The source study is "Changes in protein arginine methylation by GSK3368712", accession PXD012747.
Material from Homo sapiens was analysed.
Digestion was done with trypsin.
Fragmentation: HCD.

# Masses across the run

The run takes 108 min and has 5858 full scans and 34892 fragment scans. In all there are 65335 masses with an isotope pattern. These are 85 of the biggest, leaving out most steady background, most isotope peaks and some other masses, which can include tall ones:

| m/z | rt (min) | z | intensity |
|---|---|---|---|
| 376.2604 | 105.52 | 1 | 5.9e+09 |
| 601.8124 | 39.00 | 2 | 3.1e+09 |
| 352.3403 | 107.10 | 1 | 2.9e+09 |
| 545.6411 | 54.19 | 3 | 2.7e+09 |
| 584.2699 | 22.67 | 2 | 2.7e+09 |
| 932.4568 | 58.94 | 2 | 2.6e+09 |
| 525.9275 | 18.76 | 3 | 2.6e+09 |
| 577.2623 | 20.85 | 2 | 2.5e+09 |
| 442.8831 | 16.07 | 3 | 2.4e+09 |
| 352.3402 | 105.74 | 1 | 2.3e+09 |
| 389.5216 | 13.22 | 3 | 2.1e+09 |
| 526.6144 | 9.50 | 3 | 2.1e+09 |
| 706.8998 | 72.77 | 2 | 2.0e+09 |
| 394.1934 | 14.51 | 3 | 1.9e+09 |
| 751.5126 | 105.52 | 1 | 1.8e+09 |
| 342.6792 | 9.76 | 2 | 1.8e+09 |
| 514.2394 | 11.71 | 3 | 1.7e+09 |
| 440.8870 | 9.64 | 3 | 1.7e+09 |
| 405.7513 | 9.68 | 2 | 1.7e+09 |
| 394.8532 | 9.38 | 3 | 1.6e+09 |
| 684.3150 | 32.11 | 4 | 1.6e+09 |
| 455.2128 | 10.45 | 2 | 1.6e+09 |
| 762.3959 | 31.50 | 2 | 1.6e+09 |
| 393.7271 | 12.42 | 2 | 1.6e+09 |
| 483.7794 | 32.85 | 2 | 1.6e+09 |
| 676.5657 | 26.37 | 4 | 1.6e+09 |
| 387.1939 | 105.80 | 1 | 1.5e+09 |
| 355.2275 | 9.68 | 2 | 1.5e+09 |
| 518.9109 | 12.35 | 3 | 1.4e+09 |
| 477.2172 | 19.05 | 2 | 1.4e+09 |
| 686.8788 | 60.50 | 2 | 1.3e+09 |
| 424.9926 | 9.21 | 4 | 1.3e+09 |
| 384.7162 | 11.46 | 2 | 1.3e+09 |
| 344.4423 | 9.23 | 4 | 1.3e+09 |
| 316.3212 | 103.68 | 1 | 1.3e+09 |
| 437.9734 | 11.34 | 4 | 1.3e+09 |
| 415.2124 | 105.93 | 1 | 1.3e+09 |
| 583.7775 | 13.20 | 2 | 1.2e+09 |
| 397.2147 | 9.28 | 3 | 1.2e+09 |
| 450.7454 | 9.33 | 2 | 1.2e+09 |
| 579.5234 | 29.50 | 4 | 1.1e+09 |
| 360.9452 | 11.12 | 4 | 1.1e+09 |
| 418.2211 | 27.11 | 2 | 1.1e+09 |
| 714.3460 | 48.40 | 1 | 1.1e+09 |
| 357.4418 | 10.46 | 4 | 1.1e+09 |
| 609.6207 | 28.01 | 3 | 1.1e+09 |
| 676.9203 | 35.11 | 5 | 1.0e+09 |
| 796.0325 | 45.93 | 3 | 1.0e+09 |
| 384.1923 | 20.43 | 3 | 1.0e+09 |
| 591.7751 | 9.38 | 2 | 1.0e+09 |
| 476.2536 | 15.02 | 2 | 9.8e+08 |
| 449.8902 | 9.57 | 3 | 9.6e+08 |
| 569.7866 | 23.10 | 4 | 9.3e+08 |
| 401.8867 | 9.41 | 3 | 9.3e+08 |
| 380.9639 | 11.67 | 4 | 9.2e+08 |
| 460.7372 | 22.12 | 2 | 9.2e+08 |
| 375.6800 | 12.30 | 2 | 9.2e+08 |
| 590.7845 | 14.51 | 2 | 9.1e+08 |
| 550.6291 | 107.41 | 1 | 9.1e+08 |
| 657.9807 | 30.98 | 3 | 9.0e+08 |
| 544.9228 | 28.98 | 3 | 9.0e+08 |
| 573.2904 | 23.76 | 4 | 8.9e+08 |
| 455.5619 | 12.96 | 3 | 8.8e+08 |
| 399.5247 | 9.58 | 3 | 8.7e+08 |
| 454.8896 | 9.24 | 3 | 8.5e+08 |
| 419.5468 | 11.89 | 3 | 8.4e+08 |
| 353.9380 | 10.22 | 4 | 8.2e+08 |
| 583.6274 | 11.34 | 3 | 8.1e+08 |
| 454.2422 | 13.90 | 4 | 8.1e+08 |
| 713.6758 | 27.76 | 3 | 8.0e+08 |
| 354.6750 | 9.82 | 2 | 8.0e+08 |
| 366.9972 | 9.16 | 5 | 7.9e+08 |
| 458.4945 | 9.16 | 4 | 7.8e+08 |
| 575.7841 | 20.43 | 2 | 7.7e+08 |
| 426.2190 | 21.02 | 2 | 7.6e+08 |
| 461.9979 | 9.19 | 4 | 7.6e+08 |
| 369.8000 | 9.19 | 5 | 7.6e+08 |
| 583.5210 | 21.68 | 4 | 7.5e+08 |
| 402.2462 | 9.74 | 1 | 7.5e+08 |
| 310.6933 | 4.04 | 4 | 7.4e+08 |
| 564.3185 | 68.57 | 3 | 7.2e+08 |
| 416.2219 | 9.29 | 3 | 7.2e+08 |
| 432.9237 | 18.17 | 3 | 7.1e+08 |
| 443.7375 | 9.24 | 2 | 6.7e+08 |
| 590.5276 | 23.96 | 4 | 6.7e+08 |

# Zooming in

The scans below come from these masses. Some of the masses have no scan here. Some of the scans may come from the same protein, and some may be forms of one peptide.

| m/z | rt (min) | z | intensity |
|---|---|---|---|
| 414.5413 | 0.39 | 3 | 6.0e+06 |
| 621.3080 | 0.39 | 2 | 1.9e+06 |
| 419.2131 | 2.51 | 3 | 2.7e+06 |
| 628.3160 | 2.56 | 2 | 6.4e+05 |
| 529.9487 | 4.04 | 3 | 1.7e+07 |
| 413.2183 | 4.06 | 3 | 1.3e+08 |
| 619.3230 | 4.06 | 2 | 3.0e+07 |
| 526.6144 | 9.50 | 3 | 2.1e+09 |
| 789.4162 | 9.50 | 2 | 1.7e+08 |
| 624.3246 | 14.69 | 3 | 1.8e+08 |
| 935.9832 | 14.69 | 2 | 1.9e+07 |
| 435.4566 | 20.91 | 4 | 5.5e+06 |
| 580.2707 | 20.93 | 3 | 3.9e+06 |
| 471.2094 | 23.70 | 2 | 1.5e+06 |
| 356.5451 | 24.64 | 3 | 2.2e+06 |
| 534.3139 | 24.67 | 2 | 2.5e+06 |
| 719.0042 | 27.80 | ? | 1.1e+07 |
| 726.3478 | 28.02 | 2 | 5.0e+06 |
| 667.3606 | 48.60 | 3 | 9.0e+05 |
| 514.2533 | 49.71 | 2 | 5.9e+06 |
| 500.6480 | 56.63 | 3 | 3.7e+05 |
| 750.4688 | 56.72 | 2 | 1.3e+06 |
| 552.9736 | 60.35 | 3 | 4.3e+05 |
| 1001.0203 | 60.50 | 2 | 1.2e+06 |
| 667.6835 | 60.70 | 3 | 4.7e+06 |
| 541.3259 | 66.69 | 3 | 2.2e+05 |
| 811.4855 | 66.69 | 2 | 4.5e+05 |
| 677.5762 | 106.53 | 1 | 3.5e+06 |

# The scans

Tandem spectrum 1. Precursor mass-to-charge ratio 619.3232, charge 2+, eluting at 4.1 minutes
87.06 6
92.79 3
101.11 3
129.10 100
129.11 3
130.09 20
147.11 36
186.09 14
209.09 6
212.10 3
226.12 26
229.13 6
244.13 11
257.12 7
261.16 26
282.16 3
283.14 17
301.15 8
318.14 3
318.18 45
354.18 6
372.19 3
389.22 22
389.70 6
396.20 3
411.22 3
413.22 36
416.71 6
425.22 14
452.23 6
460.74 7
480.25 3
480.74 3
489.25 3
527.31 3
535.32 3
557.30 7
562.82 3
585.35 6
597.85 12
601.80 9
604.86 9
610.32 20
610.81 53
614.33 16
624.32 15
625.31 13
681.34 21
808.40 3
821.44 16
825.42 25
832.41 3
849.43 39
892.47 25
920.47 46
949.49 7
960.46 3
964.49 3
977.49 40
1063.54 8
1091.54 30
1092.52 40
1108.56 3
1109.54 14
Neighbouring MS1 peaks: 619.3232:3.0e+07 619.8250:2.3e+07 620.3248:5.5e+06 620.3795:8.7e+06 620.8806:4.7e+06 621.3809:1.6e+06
Possible identities:
  GGAARPNGPAAGNK	99%
Source protein: Ras-related protein Rab-5C (RAB5C, P51148)
Interpreted peaks:
147.11,y1+
261.16,y2+
318.18,y3+
389.22,y4+
557.30,y6+
614.33,y7+
825.42,y9+
186.09,b3+
257.12,b4+
413.22,b5+
624.32,b7+
681.34,b8+
389.70,b9++
849.43,b10+
425.22,b10++
920.47,b11+
460.74,b11++
977.49,b12+
489.25,b12++
1091.54,b13+
129.10,y1-H2O+
130.09,y1-NH3+
244.13,y2-NH3+
301.15,y3-NH3+
372.19,y4-NH3+
808.40,y9-NH3+
964.49,y10-NH3+
396.20,b5-NH3+
832.41,b10-NH3+
416.71,b10-NH3++
452.23,b11-NH3++
960.46,b12-NH3+
87.06,a2+
229.13,a4+
821.44,a10+
892.47,a11+
1063.54,a13+
610.32,parent-H2O++
610.81,parent-NH3++
212.10,internal PN
226.12,internal GPA
101.11,immonium K
129.11,immonium R

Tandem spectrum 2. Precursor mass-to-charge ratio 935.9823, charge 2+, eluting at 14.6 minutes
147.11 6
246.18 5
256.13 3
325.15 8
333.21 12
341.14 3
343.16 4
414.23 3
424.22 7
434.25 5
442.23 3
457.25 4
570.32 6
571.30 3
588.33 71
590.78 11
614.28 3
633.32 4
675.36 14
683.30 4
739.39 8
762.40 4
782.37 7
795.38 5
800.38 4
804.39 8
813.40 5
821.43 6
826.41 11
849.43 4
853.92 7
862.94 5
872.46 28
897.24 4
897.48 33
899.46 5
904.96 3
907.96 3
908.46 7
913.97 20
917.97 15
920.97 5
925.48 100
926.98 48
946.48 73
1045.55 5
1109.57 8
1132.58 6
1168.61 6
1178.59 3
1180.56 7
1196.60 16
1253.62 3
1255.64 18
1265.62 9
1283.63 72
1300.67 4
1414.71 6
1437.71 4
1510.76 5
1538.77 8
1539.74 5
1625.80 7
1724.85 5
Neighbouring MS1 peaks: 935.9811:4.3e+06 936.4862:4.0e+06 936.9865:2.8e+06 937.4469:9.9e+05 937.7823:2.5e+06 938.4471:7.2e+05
Possible identities:
  TQGR(me)GGPASVPSSSPGTSVK	99%
Source protein: Cytoplasmic dynein 1 light intermediate chain 2 (DYNC1LI2, O43237)
Interpreted peaks:
147.11,y1+
246.18,y2+
333.21,y3+
434.25,y4+
588.33,y6+
675.36,y7+
762.40,y8+
849.43,y9+
946.48,y10+
1045.55,y11+
1132.58,y12+
1300.67,y14+
1414.71,y16+
821.43,y18++
457.25,b4+
571.30,b6+
739.39,b8+
826.41,b9+
925.48,b10+
1109.57,b12+
1196.60,b13+
1283.63,b14+
1437.71,b16+
1538.77,b17+
1625.80,b18+
813.40,b18++
1724.85,b19+
862.94,b19++
570.32,y6-H2O+
908.46,b10-NH3+
1178.59,b13-H2O+
1265.62,b14-H2O+
633.32,b14-H2O++
804.39,b18-H2O++
853.92,b19-H2O++
897.48,a10+
1168.61,a13+
1255.64,a14+
1510.76,a17+
926.98,parent-H2O++
256.13,internal PAS
343.16,internal SPGT
442.23,internal PGTSV

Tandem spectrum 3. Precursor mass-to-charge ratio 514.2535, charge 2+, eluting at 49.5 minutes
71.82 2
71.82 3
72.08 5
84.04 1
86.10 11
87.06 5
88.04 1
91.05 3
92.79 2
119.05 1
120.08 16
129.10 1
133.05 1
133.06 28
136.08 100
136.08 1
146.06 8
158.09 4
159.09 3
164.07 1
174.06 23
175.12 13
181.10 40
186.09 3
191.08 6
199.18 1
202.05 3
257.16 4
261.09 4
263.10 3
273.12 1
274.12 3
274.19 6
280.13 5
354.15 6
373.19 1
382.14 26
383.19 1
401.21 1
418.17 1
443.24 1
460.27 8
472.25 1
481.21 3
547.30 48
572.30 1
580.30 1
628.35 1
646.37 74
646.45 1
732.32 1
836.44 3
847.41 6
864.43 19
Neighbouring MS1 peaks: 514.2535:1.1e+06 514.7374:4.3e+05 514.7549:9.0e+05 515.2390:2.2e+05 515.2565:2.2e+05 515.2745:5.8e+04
Possible identities:
  YMSIRSDR	60%
Source protein: EGF-containing fibulin-like extracellular matrix protein 1 (EFEMP1, Q12805), if the peptide is right
Interpreted peaks:
175.12,y1+
646.37,y5+
864.43,y7+
382.14,b3+
158.09,y1-NH3+
273.12,y2-NH3+
628.35,y5-H2O+
847.41,y7-NH3+
354.15,a3+
472.25,internal IRSD
86.10,immonium L/I
88.04,immonium D
136.08,immonium Y

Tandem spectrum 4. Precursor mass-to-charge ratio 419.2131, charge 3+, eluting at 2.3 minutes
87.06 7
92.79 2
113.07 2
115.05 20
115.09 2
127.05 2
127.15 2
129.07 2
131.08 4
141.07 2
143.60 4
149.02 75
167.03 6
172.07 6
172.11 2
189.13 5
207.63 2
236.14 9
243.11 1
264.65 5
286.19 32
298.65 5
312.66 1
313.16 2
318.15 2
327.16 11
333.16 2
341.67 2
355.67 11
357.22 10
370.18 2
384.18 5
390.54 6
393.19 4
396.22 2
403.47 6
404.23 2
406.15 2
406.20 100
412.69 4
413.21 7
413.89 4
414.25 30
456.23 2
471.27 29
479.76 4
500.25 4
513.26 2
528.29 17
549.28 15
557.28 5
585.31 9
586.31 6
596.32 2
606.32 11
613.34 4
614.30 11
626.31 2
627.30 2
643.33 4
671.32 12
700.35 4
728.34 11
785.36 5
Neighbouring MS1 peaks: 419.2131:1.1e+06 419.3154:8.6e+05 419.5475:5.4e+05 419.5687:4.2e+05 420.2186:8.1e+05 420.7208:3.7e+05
Possible identities:
  GTGR(me)GGGGGGGGGAPR(me)	85%
Source protein: Serine/arginine-rich splicing factor 1 (SRSF1, Q07955)
Interpreted peaks:
189.13,y1+
286.19,y2+
143.60,y2++
357.22,y3+
414.25,y4+
207.63,y4++
471.27,y5+
236.14,y5++
528.29,y6+
264.65,y6++
585.31,y7+
549.28,y14++
500.25,b6+
557.28,b7+
614.30,b8+
671.32,b9+
728.34,b10+
785.36,b11+
393.19,b11++
172.11,y1-NH3+
341.67,y9-NH3++
370.18,y10-NH3++
141.07,b2-H2O+
298.65,b8-H2O++
327.16,b9-H2O++
355.67,b10-H2O++
384.18,b11-H2O++
412.69,b12-H2O++
131.08,a2+
586.31,a8+
643.33,a9+
700.35,a10+
413.21,parent-H2O+++
87.06,internal GG-CO
115.05,internal GG
129.07,internal GA
172.07,internal GGG
243.11,internal GGGA

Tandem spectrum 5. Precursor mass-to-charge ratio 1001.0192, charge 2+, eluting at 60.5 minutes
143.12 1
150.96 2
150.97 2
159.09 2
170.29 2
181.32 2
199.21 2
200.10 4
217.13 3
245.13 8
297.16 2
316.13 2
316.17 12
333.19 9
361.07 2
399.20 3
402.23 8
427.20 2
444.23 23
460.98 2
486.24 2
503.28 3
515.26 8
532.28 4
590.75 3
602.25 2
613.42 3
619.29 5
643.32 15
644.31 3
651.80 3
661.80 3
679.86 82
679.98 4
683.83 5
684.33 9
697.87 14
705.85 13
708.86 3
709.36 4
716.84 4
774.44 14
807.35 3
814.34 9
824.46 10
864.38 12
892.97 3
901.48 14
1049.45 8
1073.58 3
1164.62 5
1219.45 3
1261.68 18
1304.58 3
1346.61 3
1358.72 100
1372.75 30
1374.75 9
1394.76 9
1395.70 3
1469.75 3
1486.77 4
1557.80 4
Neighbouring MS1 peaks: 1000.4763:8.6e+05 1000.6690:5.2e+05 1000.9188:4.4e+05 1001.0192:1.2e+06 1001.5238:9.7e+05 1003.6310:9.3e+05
Possible identities:
  AQPFAQPPGPWPLSSPGPR(me)	90%
Source protein: MAPK regulated corepressor interacting protein 2 (MCRIP2, Q9BUT9)
Interpreted peaks:
824.46,y8+
1164.62,y11+
1261.68,y12+
1358.72,y13+
679.86,y13++
1486.77,y14+
901.48,y17++
200.10,b2+
297.16,b3+
444.23,b4+
515.26,b5+
643.32,b6+
1469.75,y14-NH3+
892.97,y17-NH3++
427.20,b4-NH3+
217.13,internal PF-CO
245.13,internal PF
316.17,internal PFA
159.09,immonium W

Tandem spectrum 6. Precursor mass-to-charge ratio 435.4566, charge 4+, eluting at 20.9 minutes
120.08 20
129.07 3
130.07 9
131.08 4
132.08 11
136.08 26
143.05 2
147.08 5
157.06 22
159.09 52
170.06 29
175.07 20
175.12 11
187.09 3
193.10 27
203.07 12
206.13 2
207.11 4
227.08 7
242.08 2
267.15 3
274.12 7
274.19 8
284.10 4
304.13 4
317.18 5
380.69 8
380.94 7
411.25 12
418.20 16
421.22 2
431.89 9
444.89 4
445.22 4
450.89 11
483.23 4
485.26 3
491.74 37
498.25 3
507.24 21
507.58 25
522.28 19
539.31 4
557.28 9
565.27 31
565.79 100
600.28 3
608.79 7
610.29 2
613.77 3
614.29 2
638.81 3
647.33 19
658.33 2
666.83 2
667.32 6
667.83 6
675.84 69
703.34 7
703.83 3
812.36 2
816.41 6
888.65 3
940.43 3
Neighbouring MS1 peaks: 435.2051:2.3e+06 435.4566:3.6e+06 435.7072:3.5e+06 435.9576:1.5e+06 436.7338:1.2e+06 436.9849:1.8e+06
Possible identities:
  SDWGYSGR(me)GGYQHVR	99%
Source protein: OTU domain-containing protein 4 (OTUD4, Q01804)
Interpreted peaks:
175.12,y1+
274.19,y2+
411.25,y3+
206.13,y3++
539.31,y4+
816.41,y7+
522.28,y9++
565.79,y10++
647.33,y11++
431.89,y11+++
675.84,y12++
450.89,y12+++
203.07,b2+
485.26,y8-NH3++
557.28,y10-NH3++
638.81,y11-NH3++
666.83,y12-H2O++
667.32,y12-NH3++
175.07,a2+
136.08,immonium Y
159.09,immonium W
667.83,y12-NH3++ isotope

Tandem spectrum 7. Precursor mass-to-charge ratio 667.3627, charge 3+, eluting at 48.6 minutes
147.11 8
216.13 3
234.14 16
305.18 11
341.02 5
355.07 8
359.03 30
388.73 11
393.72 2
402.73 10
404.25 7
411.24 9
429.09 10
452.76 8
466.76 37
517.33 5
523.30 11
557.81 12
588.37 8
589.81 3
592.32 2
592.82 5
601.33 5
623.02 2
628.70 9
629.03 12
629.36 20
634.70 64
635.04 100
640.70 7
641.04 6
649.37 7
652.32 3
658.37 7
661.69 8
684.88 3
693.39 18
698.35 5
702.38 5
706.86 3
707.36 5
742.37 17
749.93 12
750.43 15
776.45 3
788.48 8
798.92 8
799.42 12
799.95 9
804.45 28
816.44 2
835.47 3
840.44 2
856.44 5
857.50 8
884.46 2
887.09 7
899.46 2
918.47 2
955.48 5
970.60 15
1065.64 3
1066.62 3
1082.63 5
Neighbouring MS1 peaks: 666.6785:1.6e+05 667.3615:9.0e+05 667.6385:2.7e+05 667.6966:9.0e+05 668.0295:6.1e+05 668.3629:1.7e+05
Possible identities:
  GGVRPVTHQLS(ph)SLALVASK	98%
Source protein: GEM-interacting protein (GMIP, Q9P107)
Interpreted peaks:
147.11,y1+
234.14,y2+
305.18,y3+
404.25,y4+
517.33,y5+
588.37,y6+
788.48,y8+
955.48,y9+
804.45,b8+
402.73,b8++
466.76,b9++
523.30,b10++
706.86,b13++
742.37,b14++
798.92,b15++
216.13,y2-H2O+
857.50,y9-H3PO4+
970.60,y10-H3PO4+
589.81,y11-H2O++
649.37,b7-H2O+
393.72,b8-H2O++
557.81,b11-H3PO4++
601.33,b12-H3PO4++
698.35,b13-NH3++
693.39,b14-H3PO4++
749.93,b15-H3PO4++
918.47,b18-H2O++
776.45,a8+
634.70,parent-H3PO4+++
661.69,parent-NH3+++
635.04,parent-H3PO4+++ isotope
707.36,b13++ isotope
750.43,b15-H3PO4++ isotope
799.42,b15++ isotope

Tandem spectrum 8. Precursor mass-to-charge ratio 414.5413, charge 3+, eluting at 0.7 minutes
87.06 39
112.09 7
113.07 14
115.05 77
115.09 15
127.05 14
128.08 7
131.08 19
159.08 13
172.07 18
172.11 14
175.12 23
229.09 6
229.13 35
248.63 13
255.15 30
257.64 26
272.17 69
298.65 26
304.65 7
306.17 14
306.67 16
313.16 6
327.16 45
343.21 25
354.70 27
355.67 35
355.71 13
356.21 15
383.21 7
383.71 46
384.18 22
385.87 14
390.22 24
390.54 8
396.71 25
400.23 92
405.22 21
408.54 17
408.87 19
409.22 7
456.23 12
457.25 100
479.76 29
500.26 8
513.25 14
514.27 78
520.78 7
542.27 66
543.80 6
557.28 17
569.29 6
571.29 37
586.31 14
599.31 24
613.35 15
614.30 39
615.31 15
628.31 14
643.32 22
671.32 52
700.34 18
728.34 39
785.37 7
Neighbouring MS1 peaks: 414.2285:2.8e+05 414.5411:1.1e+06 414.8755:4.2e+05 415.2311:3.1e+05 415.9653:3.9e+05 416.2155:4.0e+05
Against scan 4, the neutral mass is about 14.02 Da lighter. Shared peaks include scan 4's b6+, b7+, b8+, b9+, b10+ and b11+. Shifted by that mass: scan 4's y1+ to 175.12, y2+ to 272.17, y3+ to 343.21, y4+ to 400.23, y5+ to 457.25.
Possible identities:
  GTGR(me)GGGGGGGGGAPR	99%
Source protein: Serine/arginine-rich splicing factor 1 (SRSF1, Q07955)
Interpreted peaks:
175.12,y1+
272.17,y2+
343.21,y3+
172.11,y3++
400.23,y4+
457.25,y5+
229.13,y5++
514.27,y6+
257.64,y6++
571.29,y7+
628.31,y8+
542.27,y14++
159.08,b2+
500.26,b6+
557.28,b7+
614.30,b8+
671.32,b9+
728.34,b10+
785.37,b11+
255.15,y2-NH3+
298.65,b8-H2O++
327.16,b9-H2O++
355.67,b10-H2O++
384.18,b11-H2O++
131.08,a2+
586.31,a8+
643.32,a9+
700.34,a10+
408.54,parent-H2O+++
87.06,internal GG-CO
115.05,internal GG
172.07,internal GGG
229.09,internal GGGG
112.09,immonium R-NH3
408.87,parent-H2O+++ isotope

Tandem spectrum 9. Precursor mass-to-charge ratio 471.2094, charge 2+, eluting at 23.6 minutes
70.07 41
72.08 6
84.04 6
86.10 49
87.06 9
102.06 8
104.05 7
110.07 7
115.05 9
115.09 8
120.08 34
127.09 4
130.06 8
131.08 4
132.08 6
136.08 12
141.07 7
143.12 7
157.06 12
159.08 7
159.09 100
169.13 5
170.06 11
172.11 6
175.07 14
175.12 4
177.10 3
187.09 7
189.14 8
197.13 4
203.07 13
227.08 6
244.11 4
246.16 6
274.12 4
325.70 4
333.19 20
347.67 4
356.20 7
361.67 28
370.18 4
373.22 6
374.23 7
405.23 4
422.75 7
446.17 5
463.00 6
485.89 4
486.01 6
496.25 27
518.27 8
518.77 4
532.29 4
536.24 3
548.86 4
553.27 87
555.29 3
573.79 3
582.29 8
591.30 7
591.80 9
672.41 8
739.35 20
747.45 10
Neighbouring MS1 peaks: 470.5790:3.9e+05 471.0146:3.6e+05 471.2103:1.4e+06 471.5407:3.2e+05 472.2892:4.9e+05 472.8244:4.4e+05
Possible identities:
  SDWGYSGR(me)	99%
Source protein: OTU domain-containing protein 4 (OTUD4, Q01804)
Interpreted peaks:
189.14,y1+
246.16,y2+
333.19,y3+
496.25,y4+
553.27,y5+
739.35,y6+
370.18,y6++
203.07,b2+
446.17,b4+
172.11,y1-NH3+
536.24,y5-NH3+
361.67,y6-NH3++
175.07,a2+
244.11,internal WG
136.08,immonium Y
159.09,immonium W

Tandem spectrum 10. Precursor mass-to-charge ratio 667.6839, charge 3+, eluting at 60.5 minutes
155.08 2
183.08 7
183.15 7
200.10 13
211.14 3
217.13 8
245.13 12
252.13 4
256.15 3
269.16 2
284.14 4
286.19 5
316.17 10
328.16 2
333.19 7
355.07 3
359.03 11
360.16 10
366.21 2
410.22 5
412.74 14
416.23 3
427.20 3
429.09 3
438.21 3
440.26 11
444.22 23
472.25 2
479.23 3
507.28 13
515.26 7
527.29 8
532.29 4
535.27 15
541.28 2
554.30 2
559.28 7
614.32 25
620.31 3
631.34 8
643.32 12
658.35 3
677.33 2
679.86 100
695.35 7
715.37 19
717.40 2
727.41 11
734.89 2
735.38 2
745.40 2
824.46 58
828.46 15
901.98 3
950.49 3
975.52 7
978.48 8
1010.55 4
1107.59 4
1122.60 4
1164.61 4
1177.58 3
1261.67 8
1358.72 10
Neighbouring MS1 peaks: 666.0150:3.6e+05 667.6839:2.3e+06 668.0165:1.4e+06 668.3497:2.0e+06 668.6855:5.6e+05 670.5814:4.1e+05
The same neutral mass as scan 5, at another charge and at about the same time. The peaks in common include scan 5's b4+, b5+, b6+, y8+, y11+, y12+, y13+ and y13++.
Possible identities:
  AQPFAQPPGPWPLSSPGPR(me)	99%
Source protein: MAPK regulated corepressor interacting protein 2 (MCRIP2, Q9BUT9)
Interpreted peaks:
286.19,y2+
440.26,y4+
527.29,y5+
614.32,y6+
727.41,y7+
824.46,y8+
412.74,y8++
1010.55,y9+
1107.59,y10+
554.30,y10++
1164.61,y11+
1261.67,y12+
631.34,y12++
1358.72,y13+
679.86,y13++
200.10,b2+
444.22,b4+
515.26,b5+
643.32,b6+
1177.58,b11+
734.89,y14-H2O++
735.38,y14-NH3++
183.08,b2-NH3+
427.20,b4-NH3+
269.16,a3+
416.23,a4+
155.08,internal PG
183.15,internal PL-CO
211.14,internal PL
217.13,internal PF-CO
245.13,internal PF
252.13,internal PPG
256.15,internal PW-CO
284.14,internal PW
316.17,internal PFA
438.21,internal PGPW
535.27,internal PPGPW
541.28,internal PFAQP

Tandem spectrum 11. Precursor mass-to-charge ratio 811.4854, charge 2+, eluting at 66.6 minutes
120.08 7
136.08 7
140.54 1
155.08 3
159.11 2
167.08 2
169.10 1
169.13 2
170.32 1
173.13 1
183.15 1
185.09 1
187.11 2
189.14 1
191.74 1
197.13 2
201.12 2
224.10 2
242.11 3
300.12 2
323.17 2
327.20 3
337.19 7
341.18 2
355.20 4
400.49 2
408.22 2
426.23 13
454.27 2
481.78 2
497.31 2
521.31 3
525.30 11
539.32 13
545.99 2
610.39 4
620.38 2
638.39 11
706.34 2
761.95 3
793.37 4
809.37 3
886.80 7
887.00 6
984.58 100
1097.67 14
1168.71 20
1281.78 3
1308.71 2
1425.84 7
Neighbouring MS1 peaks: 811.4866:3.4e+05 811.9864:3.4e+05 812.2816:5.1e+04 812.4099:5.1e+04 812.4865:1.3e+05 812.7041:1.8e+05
Possible identities:
  VPGSIALPVQTLVSAR(me)	90%
Source protein: Transcription initiation factor TFIID subunit 6 (TAF6, P49848)
Interpreted peaks:
189.14,y1+
984.58,y9+
1097.67,y10+
1168.71,y11+
1281.78,y12+
1425.84,y14+
761.95,y15++
197.13,b2+
341.18,b4+
454.27,b5+
525.30,b6+
638.39,b7+
323.17,b4-H2O+
620.38,b7-H2O+
169.13,a2+
497.31,a6+
610.39,a7+
155.08,internal PG
159.11,internal VS-CO
169.10,internal VS-H2O
173.13,internal SI-CO
187.11,internal VS
201.12,internal SI
224.10,internal PGS-H2O
242.11,internal PGS
355.20,internal PGSI
539.32,internal PVQTL

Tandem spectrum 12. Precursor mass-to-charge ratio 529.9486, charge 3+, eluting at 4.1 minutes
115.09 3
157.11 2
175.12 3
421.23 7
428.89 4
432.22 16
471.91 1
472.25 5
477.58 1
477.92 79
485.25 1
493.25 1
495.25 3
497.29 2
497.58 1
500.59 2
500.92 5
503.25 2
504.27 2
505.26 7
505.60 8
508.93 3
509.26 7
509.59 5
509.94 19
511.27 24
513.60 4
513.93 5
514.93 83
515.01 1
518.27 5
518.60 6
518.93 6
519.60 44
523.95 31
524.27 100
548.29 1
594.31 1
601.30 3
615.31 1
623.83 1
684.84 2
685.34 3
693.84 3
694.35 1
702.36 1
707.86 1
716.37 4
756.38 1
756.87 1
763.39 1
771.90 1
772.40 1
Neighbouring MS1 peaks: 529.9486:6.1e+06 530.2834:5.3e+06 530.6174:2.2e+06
Possible identities: no peptide assigned

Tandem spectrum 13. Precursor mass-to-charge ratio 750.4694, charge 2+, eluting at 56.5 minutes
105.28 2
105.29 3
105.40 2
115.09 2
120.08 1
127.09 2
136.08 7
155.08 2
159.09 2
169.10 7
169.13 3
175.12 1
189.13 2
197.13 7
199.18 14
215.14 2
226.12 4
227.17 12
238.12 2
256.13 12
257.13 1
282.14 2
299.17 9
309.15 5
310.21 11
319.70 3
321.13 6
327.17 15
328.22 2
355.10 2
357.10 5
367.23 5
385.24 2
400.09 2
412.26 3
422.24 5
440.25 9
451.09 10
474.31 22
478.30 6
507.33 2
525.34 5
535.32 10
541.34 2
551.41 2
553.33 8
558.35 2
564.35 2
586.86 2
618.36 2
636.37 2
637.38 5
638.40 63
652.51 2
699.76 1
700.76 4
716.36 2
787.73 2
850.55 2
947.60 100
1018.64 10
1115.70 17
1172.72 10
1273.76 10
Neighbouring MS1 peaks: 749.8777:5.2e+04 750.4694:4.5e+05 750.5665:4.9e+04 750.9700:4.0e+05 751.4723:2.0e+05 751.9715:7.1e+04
Possible identities:
  IITGPAPVLPPAALR(me)	99%
Source protein: KH domain-containing RNA-binding protein QKI (QKI, Q96PU8)
Interpreted peaks:
189.13,y1+
541.34,y5+
638.40,y6+
850.55,y8+
947.60,y9+
474.31,y9++
1018.64,y10+
1115.70,y11+
558.35,y11++
1172.72,y12+
586.86,y12++
1273.76,y13+
637.38,y13++
227.17,b2+
328.22,b3+
385.24,b4+
553.33,b6+
310.21,b3-H2O+
367.23,b4-H2O+
535.32,b6-H2O+
199.18,a2+
525.34,a6+
127.09,internal GP-CO
155.08,internal GP
169.10,internal PA
169.13,internal PV-CO
197.13,internal PV
215.14,internal IT
226.12,internal GPA
238.12,internal TGP-H2O
256.13,internal TGP
327.17,internal TGPA
478.30,internal PAPVL

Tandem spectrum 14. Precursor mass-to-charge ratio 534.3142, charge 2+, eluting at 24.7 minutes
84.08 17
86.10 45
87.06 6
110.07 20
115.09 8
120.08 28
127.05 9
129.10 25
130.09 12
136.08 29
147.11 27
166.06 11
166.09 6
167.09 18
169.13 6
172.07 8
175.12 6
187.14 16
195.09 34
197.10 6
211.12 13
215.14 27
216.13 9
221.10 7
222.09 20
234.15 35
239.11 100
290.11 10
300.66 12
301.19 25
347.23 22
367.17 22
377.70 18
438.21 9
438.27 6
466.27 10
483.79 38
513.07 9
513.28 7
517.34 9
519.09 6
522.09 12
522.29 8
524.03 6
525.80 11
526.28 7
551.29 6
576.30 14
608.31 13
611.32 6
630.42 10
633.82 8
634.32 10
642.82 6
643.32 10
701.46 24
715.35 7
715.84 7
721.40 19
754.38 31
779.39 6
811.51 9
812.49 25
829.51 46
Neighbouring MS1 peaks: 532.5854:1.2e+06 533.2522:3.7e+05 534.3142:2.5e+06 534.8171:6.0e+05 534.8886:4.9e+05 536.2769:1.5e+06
Possible identities:
  THQALGILSK	99%
Source protein: Lamina-associated polypeptide 2, isoform alpha (TMPO, P42166)
Interpreted peaks:
147.11,y1+
234.15,y2+
347.23,y3+
517.34,y5+
630.42,y6+
701.46,y7+
829.51,y8+
483.79,y9++
239.11,b2+
367.17,b3+
438.21,b4+
551.29,b5+
608.31,b6+
721.40,b7+
129.10,y1-H2O+
130.09,y1-NH3+
216.13,y2-H2O+
811.51,y8-H2O+
812.49,y8-NH3+
221.10,b2-H2O+
211.12,a2+
525.80,parent-NH3++
84.08,immonium K-NH3
86.10,immonium L/I
110.07,immonium H

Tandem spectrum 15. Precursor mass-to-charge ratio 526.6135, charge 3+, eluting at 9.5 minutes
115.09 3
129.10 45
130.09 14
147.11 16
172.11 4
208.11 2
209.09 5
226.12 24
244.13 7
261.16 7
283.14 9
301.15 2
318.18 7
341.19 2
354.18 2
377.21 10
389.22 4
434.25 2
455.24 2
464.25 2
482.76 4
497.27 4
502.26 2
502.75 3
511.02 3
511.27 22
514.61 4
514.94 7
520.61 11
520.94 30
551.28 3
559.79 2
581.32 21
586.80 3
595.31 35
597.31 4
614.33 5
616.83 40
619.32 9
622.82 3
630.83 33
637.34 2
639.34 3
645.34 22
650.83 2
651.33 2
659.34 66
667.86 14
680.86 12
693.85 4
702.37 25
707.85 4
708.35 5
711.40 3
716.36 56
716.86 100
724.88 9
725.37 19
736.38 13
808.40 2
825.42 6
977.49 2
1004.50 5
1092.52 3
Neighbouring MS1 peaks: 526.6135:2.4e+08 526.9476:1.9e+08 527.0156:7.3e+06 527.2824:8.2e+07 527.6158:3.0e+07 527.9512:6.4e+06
Compared with scan 1, the neutral mass is about 340.19 Da heavier. Recurring here: scan 1's y1+, y2+, y3+, y4+, y7+ and y9+. Shifted by that mass, divided by the ion's charge: scan 1's b4+ to 597.31 (b7+ here), b9++ to 559.79 (b12++ here), b10++ to 595.31 (b13++ here), b11++ to 630.83 (b14++ here), b12++ to 659.34 (b15++ here).
Possible identities:
  (ac)-AGR(me)GGAARPNGPAAGNK	99%
Source protein: Ras-related protein Rab-5C (RAB5C, P51148)
Interpreted peaks:
147.11,y1+
261.16,y2+
318.18,y3+
389.22,y4+
614.33,y7+
825.42,y9+
619.32,y14++
341.19,b3+
455.24,b5+
597.31,b7+
377.21,b8++
482.76,b10++
511.27,b11++
559.79,b12++
595.31,b13++
630.83,b14++
659.34,b15++
716.36,b16++
129.10,y1-H2O+
130.09,y1-NH3+
244.13,y2-NH3+
301.15,y3-NH3+
808.40,y9-NH3+
736.38,b8-NH3+
1004.50,b11-NH3+
502.75,b11-NH3++
551.28,b12-NH3++
586.80,b13-NH3++
650.83,b15-NH3++
707.85,b16-NH3++
520.61,parent-H2O+++
520.94,parent-NH3+++
226.12,internal GPA
651.33,b15-NH3++ isotope
708.35,b16-NH3++ isotope

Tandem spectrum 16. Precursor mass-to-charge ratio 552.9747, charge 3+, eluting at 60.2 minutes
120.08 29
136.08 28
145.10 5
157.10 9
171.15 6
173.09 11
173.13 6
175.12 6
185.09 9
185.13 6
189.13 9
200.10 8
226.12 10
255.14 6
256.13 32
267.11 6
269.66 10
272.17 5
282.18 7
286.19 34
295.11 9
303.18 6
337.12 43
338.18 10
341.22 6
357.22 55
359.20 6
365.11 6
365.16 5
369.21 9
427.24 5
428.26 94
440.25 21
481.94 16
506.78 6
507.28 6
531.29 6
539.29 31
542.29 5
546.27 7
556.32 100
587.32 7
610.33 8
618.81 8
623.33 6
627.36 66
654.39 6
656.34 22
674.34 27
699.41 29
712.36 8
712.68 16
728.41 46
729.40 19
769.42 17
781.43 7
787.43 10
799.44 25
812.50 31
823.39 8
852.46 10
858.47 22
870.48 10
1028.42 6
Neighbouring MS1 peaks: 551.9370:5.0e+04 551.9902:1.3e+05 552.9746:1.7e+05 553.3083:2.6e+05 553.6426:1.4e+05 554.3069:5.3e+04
Possible identities:
  SPALAFSLAATAQAAPR(me)	99%
Source protein: KH domain-containing RNA-binding protein QKI (QKI, Q96PU8)
Interpreted peaks:
189.13,y1+
286.19,y2+
357.22,y3+
428.26,y4+
556.32,y5+
627.36,y6+
728.41,y7+
799.44,y8+
870.48,y9+
185.09,b2+
256.13,b3+
369.21,b4+
440.25,b5+
587.32,b6+
674.34,b7+
787.43,b8+
858.47,b9+
539.29,y5-NH3+
610.33,y6-NH3+
781.43,y8-H2O+
852.46,y9-H2O+
656.34,b7-H2O+
769.42,b8-H2O+
157.10,a2+
341.22,a4+
145.10,internal AT-CO
173.09,internal AT
185.13,internal AL
200.10,internal AQ
282.18,internal PAL
120.08,immonium F

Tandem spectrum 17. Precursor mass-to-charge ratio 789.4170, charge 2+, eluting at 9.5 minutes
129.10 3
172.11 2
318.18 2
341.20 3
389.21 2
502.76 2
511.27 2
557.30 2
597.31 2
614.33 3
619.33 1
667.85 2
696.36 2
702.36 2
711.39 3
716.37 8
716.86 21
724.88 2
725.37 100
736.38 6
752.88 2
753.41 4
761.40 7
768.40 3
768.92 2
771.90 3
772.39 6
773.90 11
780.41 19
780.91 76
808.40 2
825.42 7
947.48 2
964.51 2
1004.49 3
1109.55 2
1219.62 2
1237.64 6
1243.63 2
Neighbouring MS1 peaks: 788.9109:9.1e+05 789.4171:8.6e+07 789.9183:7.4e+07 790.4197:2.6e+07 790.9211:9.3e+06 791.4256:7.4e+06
The same neutral mass as scan 15, in a different charge state and at about the same time. The peaks in common include that scan's b7+, b11++, b16++, y3+, y4+, y7+, y9+ and y14++.
Possible identities:
  (ac)-AGR(me)GGAARPNGPAAGNK	99%
Source protein: Ras-related protein Rab-5C (RAB5C, P51148)
Interpreted peaks:
318.18,y3+
389.21,y4+
557.30,y6+
614.33,y7+
825.42,y9+
1237.64,y14+
619.33,y14++
341.20,b3+
597.31,b7+
753.41,b8+
964.51,b10+
511.27,b11++
716.37,b16++
129.10,y1-H2O+
808.40,y9-NH3+
736.38,b8-NH3+
947.48,b10-NH3+
1004.49,b11-NH3+
502.76,b11-NH3++
1243.63,b14-NH3+
780.41,parent-H2O++
780.91,parent-NH3++

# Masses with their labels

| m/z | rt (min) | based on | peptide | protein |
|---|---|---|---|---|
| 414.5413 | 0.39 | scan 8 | GTGR(me)GGGGGGGGGAPR | SRSF1 |
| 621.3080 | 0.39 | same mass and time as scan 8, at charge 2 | GTGR(me)GGGGGGGGGAPR | SRSF1 |
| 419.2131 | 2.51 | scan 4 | GTGR(me)GGGGGGGGGAPR(me) | SRSF1 |
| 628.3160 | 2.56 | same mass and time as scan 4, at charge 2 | GTGR(me)GGGGGGGGGAPR(me) | SRSF1 |
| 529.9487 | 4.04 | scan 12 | unknown | - |
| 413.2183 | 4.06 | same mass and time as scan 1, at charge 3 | GGAARPNGPAAGNK | RAB5C |
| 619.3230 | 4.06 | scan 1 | GGAARPNGPAAGNK | RAB5C |
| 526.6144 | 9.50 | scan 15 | (ac)-AGR(me)GGAARPNGPAAGNK | RAB5C |
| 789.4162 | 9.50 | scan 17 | (ac)-AGR(me)GGAARPNGPAAGNK | RAB5C |
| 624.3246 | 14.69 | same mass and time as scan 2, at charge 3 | TQGR(me)GGPASVPSSSPGTSVK | DYNC1LI2 |
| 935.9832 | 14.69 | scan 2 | TQGR(me)GGPASVPSSSPGTSVK | DYNC1LI2 |
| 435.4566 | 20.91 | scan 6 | SDWGYSGR(me)GGYQHVR | OTUD4 |
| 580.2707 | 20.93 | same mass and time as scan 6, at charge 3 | SDWGYSGR(me)GGYQHVR | OTUD4 |
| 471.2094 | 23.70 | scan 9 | SDWGYSGR(me) | OTUD4 |
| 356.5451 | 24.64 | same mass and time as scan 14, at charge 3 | THQALGILSK | TMPO |
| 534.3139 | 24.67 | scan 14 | THQALGILSK | TMPO |
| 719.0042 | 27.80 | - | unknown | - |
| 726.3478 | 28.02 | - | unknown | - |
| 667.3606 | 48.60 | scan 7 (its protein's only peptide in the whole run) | GGVRPVTHQLS(ph)SLALVASK | GMIP (rests on one peptide) |
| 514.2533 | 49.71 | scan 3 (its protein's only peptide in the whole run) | YMSIRSDR (uncertain) | EFEMP1, if the peptide is right (rests on one peptide) |
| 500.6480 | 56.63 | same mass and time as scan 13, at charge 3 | IITGPAPVLPPAALR(me) | QKI |
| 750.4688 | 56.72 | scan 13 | IITGPAPVLPPAALR(me) | QKI |
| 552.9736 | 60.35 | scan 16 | SPALAFSLAATAQAAPR(me) | QKI |
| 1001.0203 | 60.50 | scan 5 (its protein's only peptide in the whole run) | AQPFAQPPGPWPLSSPGPR(me) | MCRIP2 (rests on one peptide) |
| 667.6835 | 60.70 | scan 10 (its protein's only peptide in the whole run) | AQPFAQPPGPWPLSSPGPR(me) | MCRIP2 (rests on one peptide) |
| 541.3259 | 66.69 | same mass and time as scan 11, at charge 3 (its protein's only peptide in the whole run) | VPGSIALPVQTLVSAR(me) | TAF6 (rests on one peptide) |
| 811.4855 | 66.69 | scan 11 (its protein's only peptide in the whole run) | VPGSIALPVQTLVSAR(me) | TAF6 (rests on one peptide) |
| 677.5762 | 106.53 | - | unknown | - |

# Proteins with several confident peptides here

- Scans 1, 15 and 17: 2 peptides of Ras-related protein Rab-5C (RAB5C, P51148). These scans cover residues 2-18 of its 216 residues.
- Scans 6 and 9: 2 peptides of OTU domain-containing protein 4 (OTUD4, Q01804). These scans cover residues 1054-1068 of its 1114 residues.
- Scans 13 and 16: 2 peptides of KH domain-containing RNA-binding protein QKI (QKI, Q96PU8). These scans cover residues 211-242 of its 341 residues.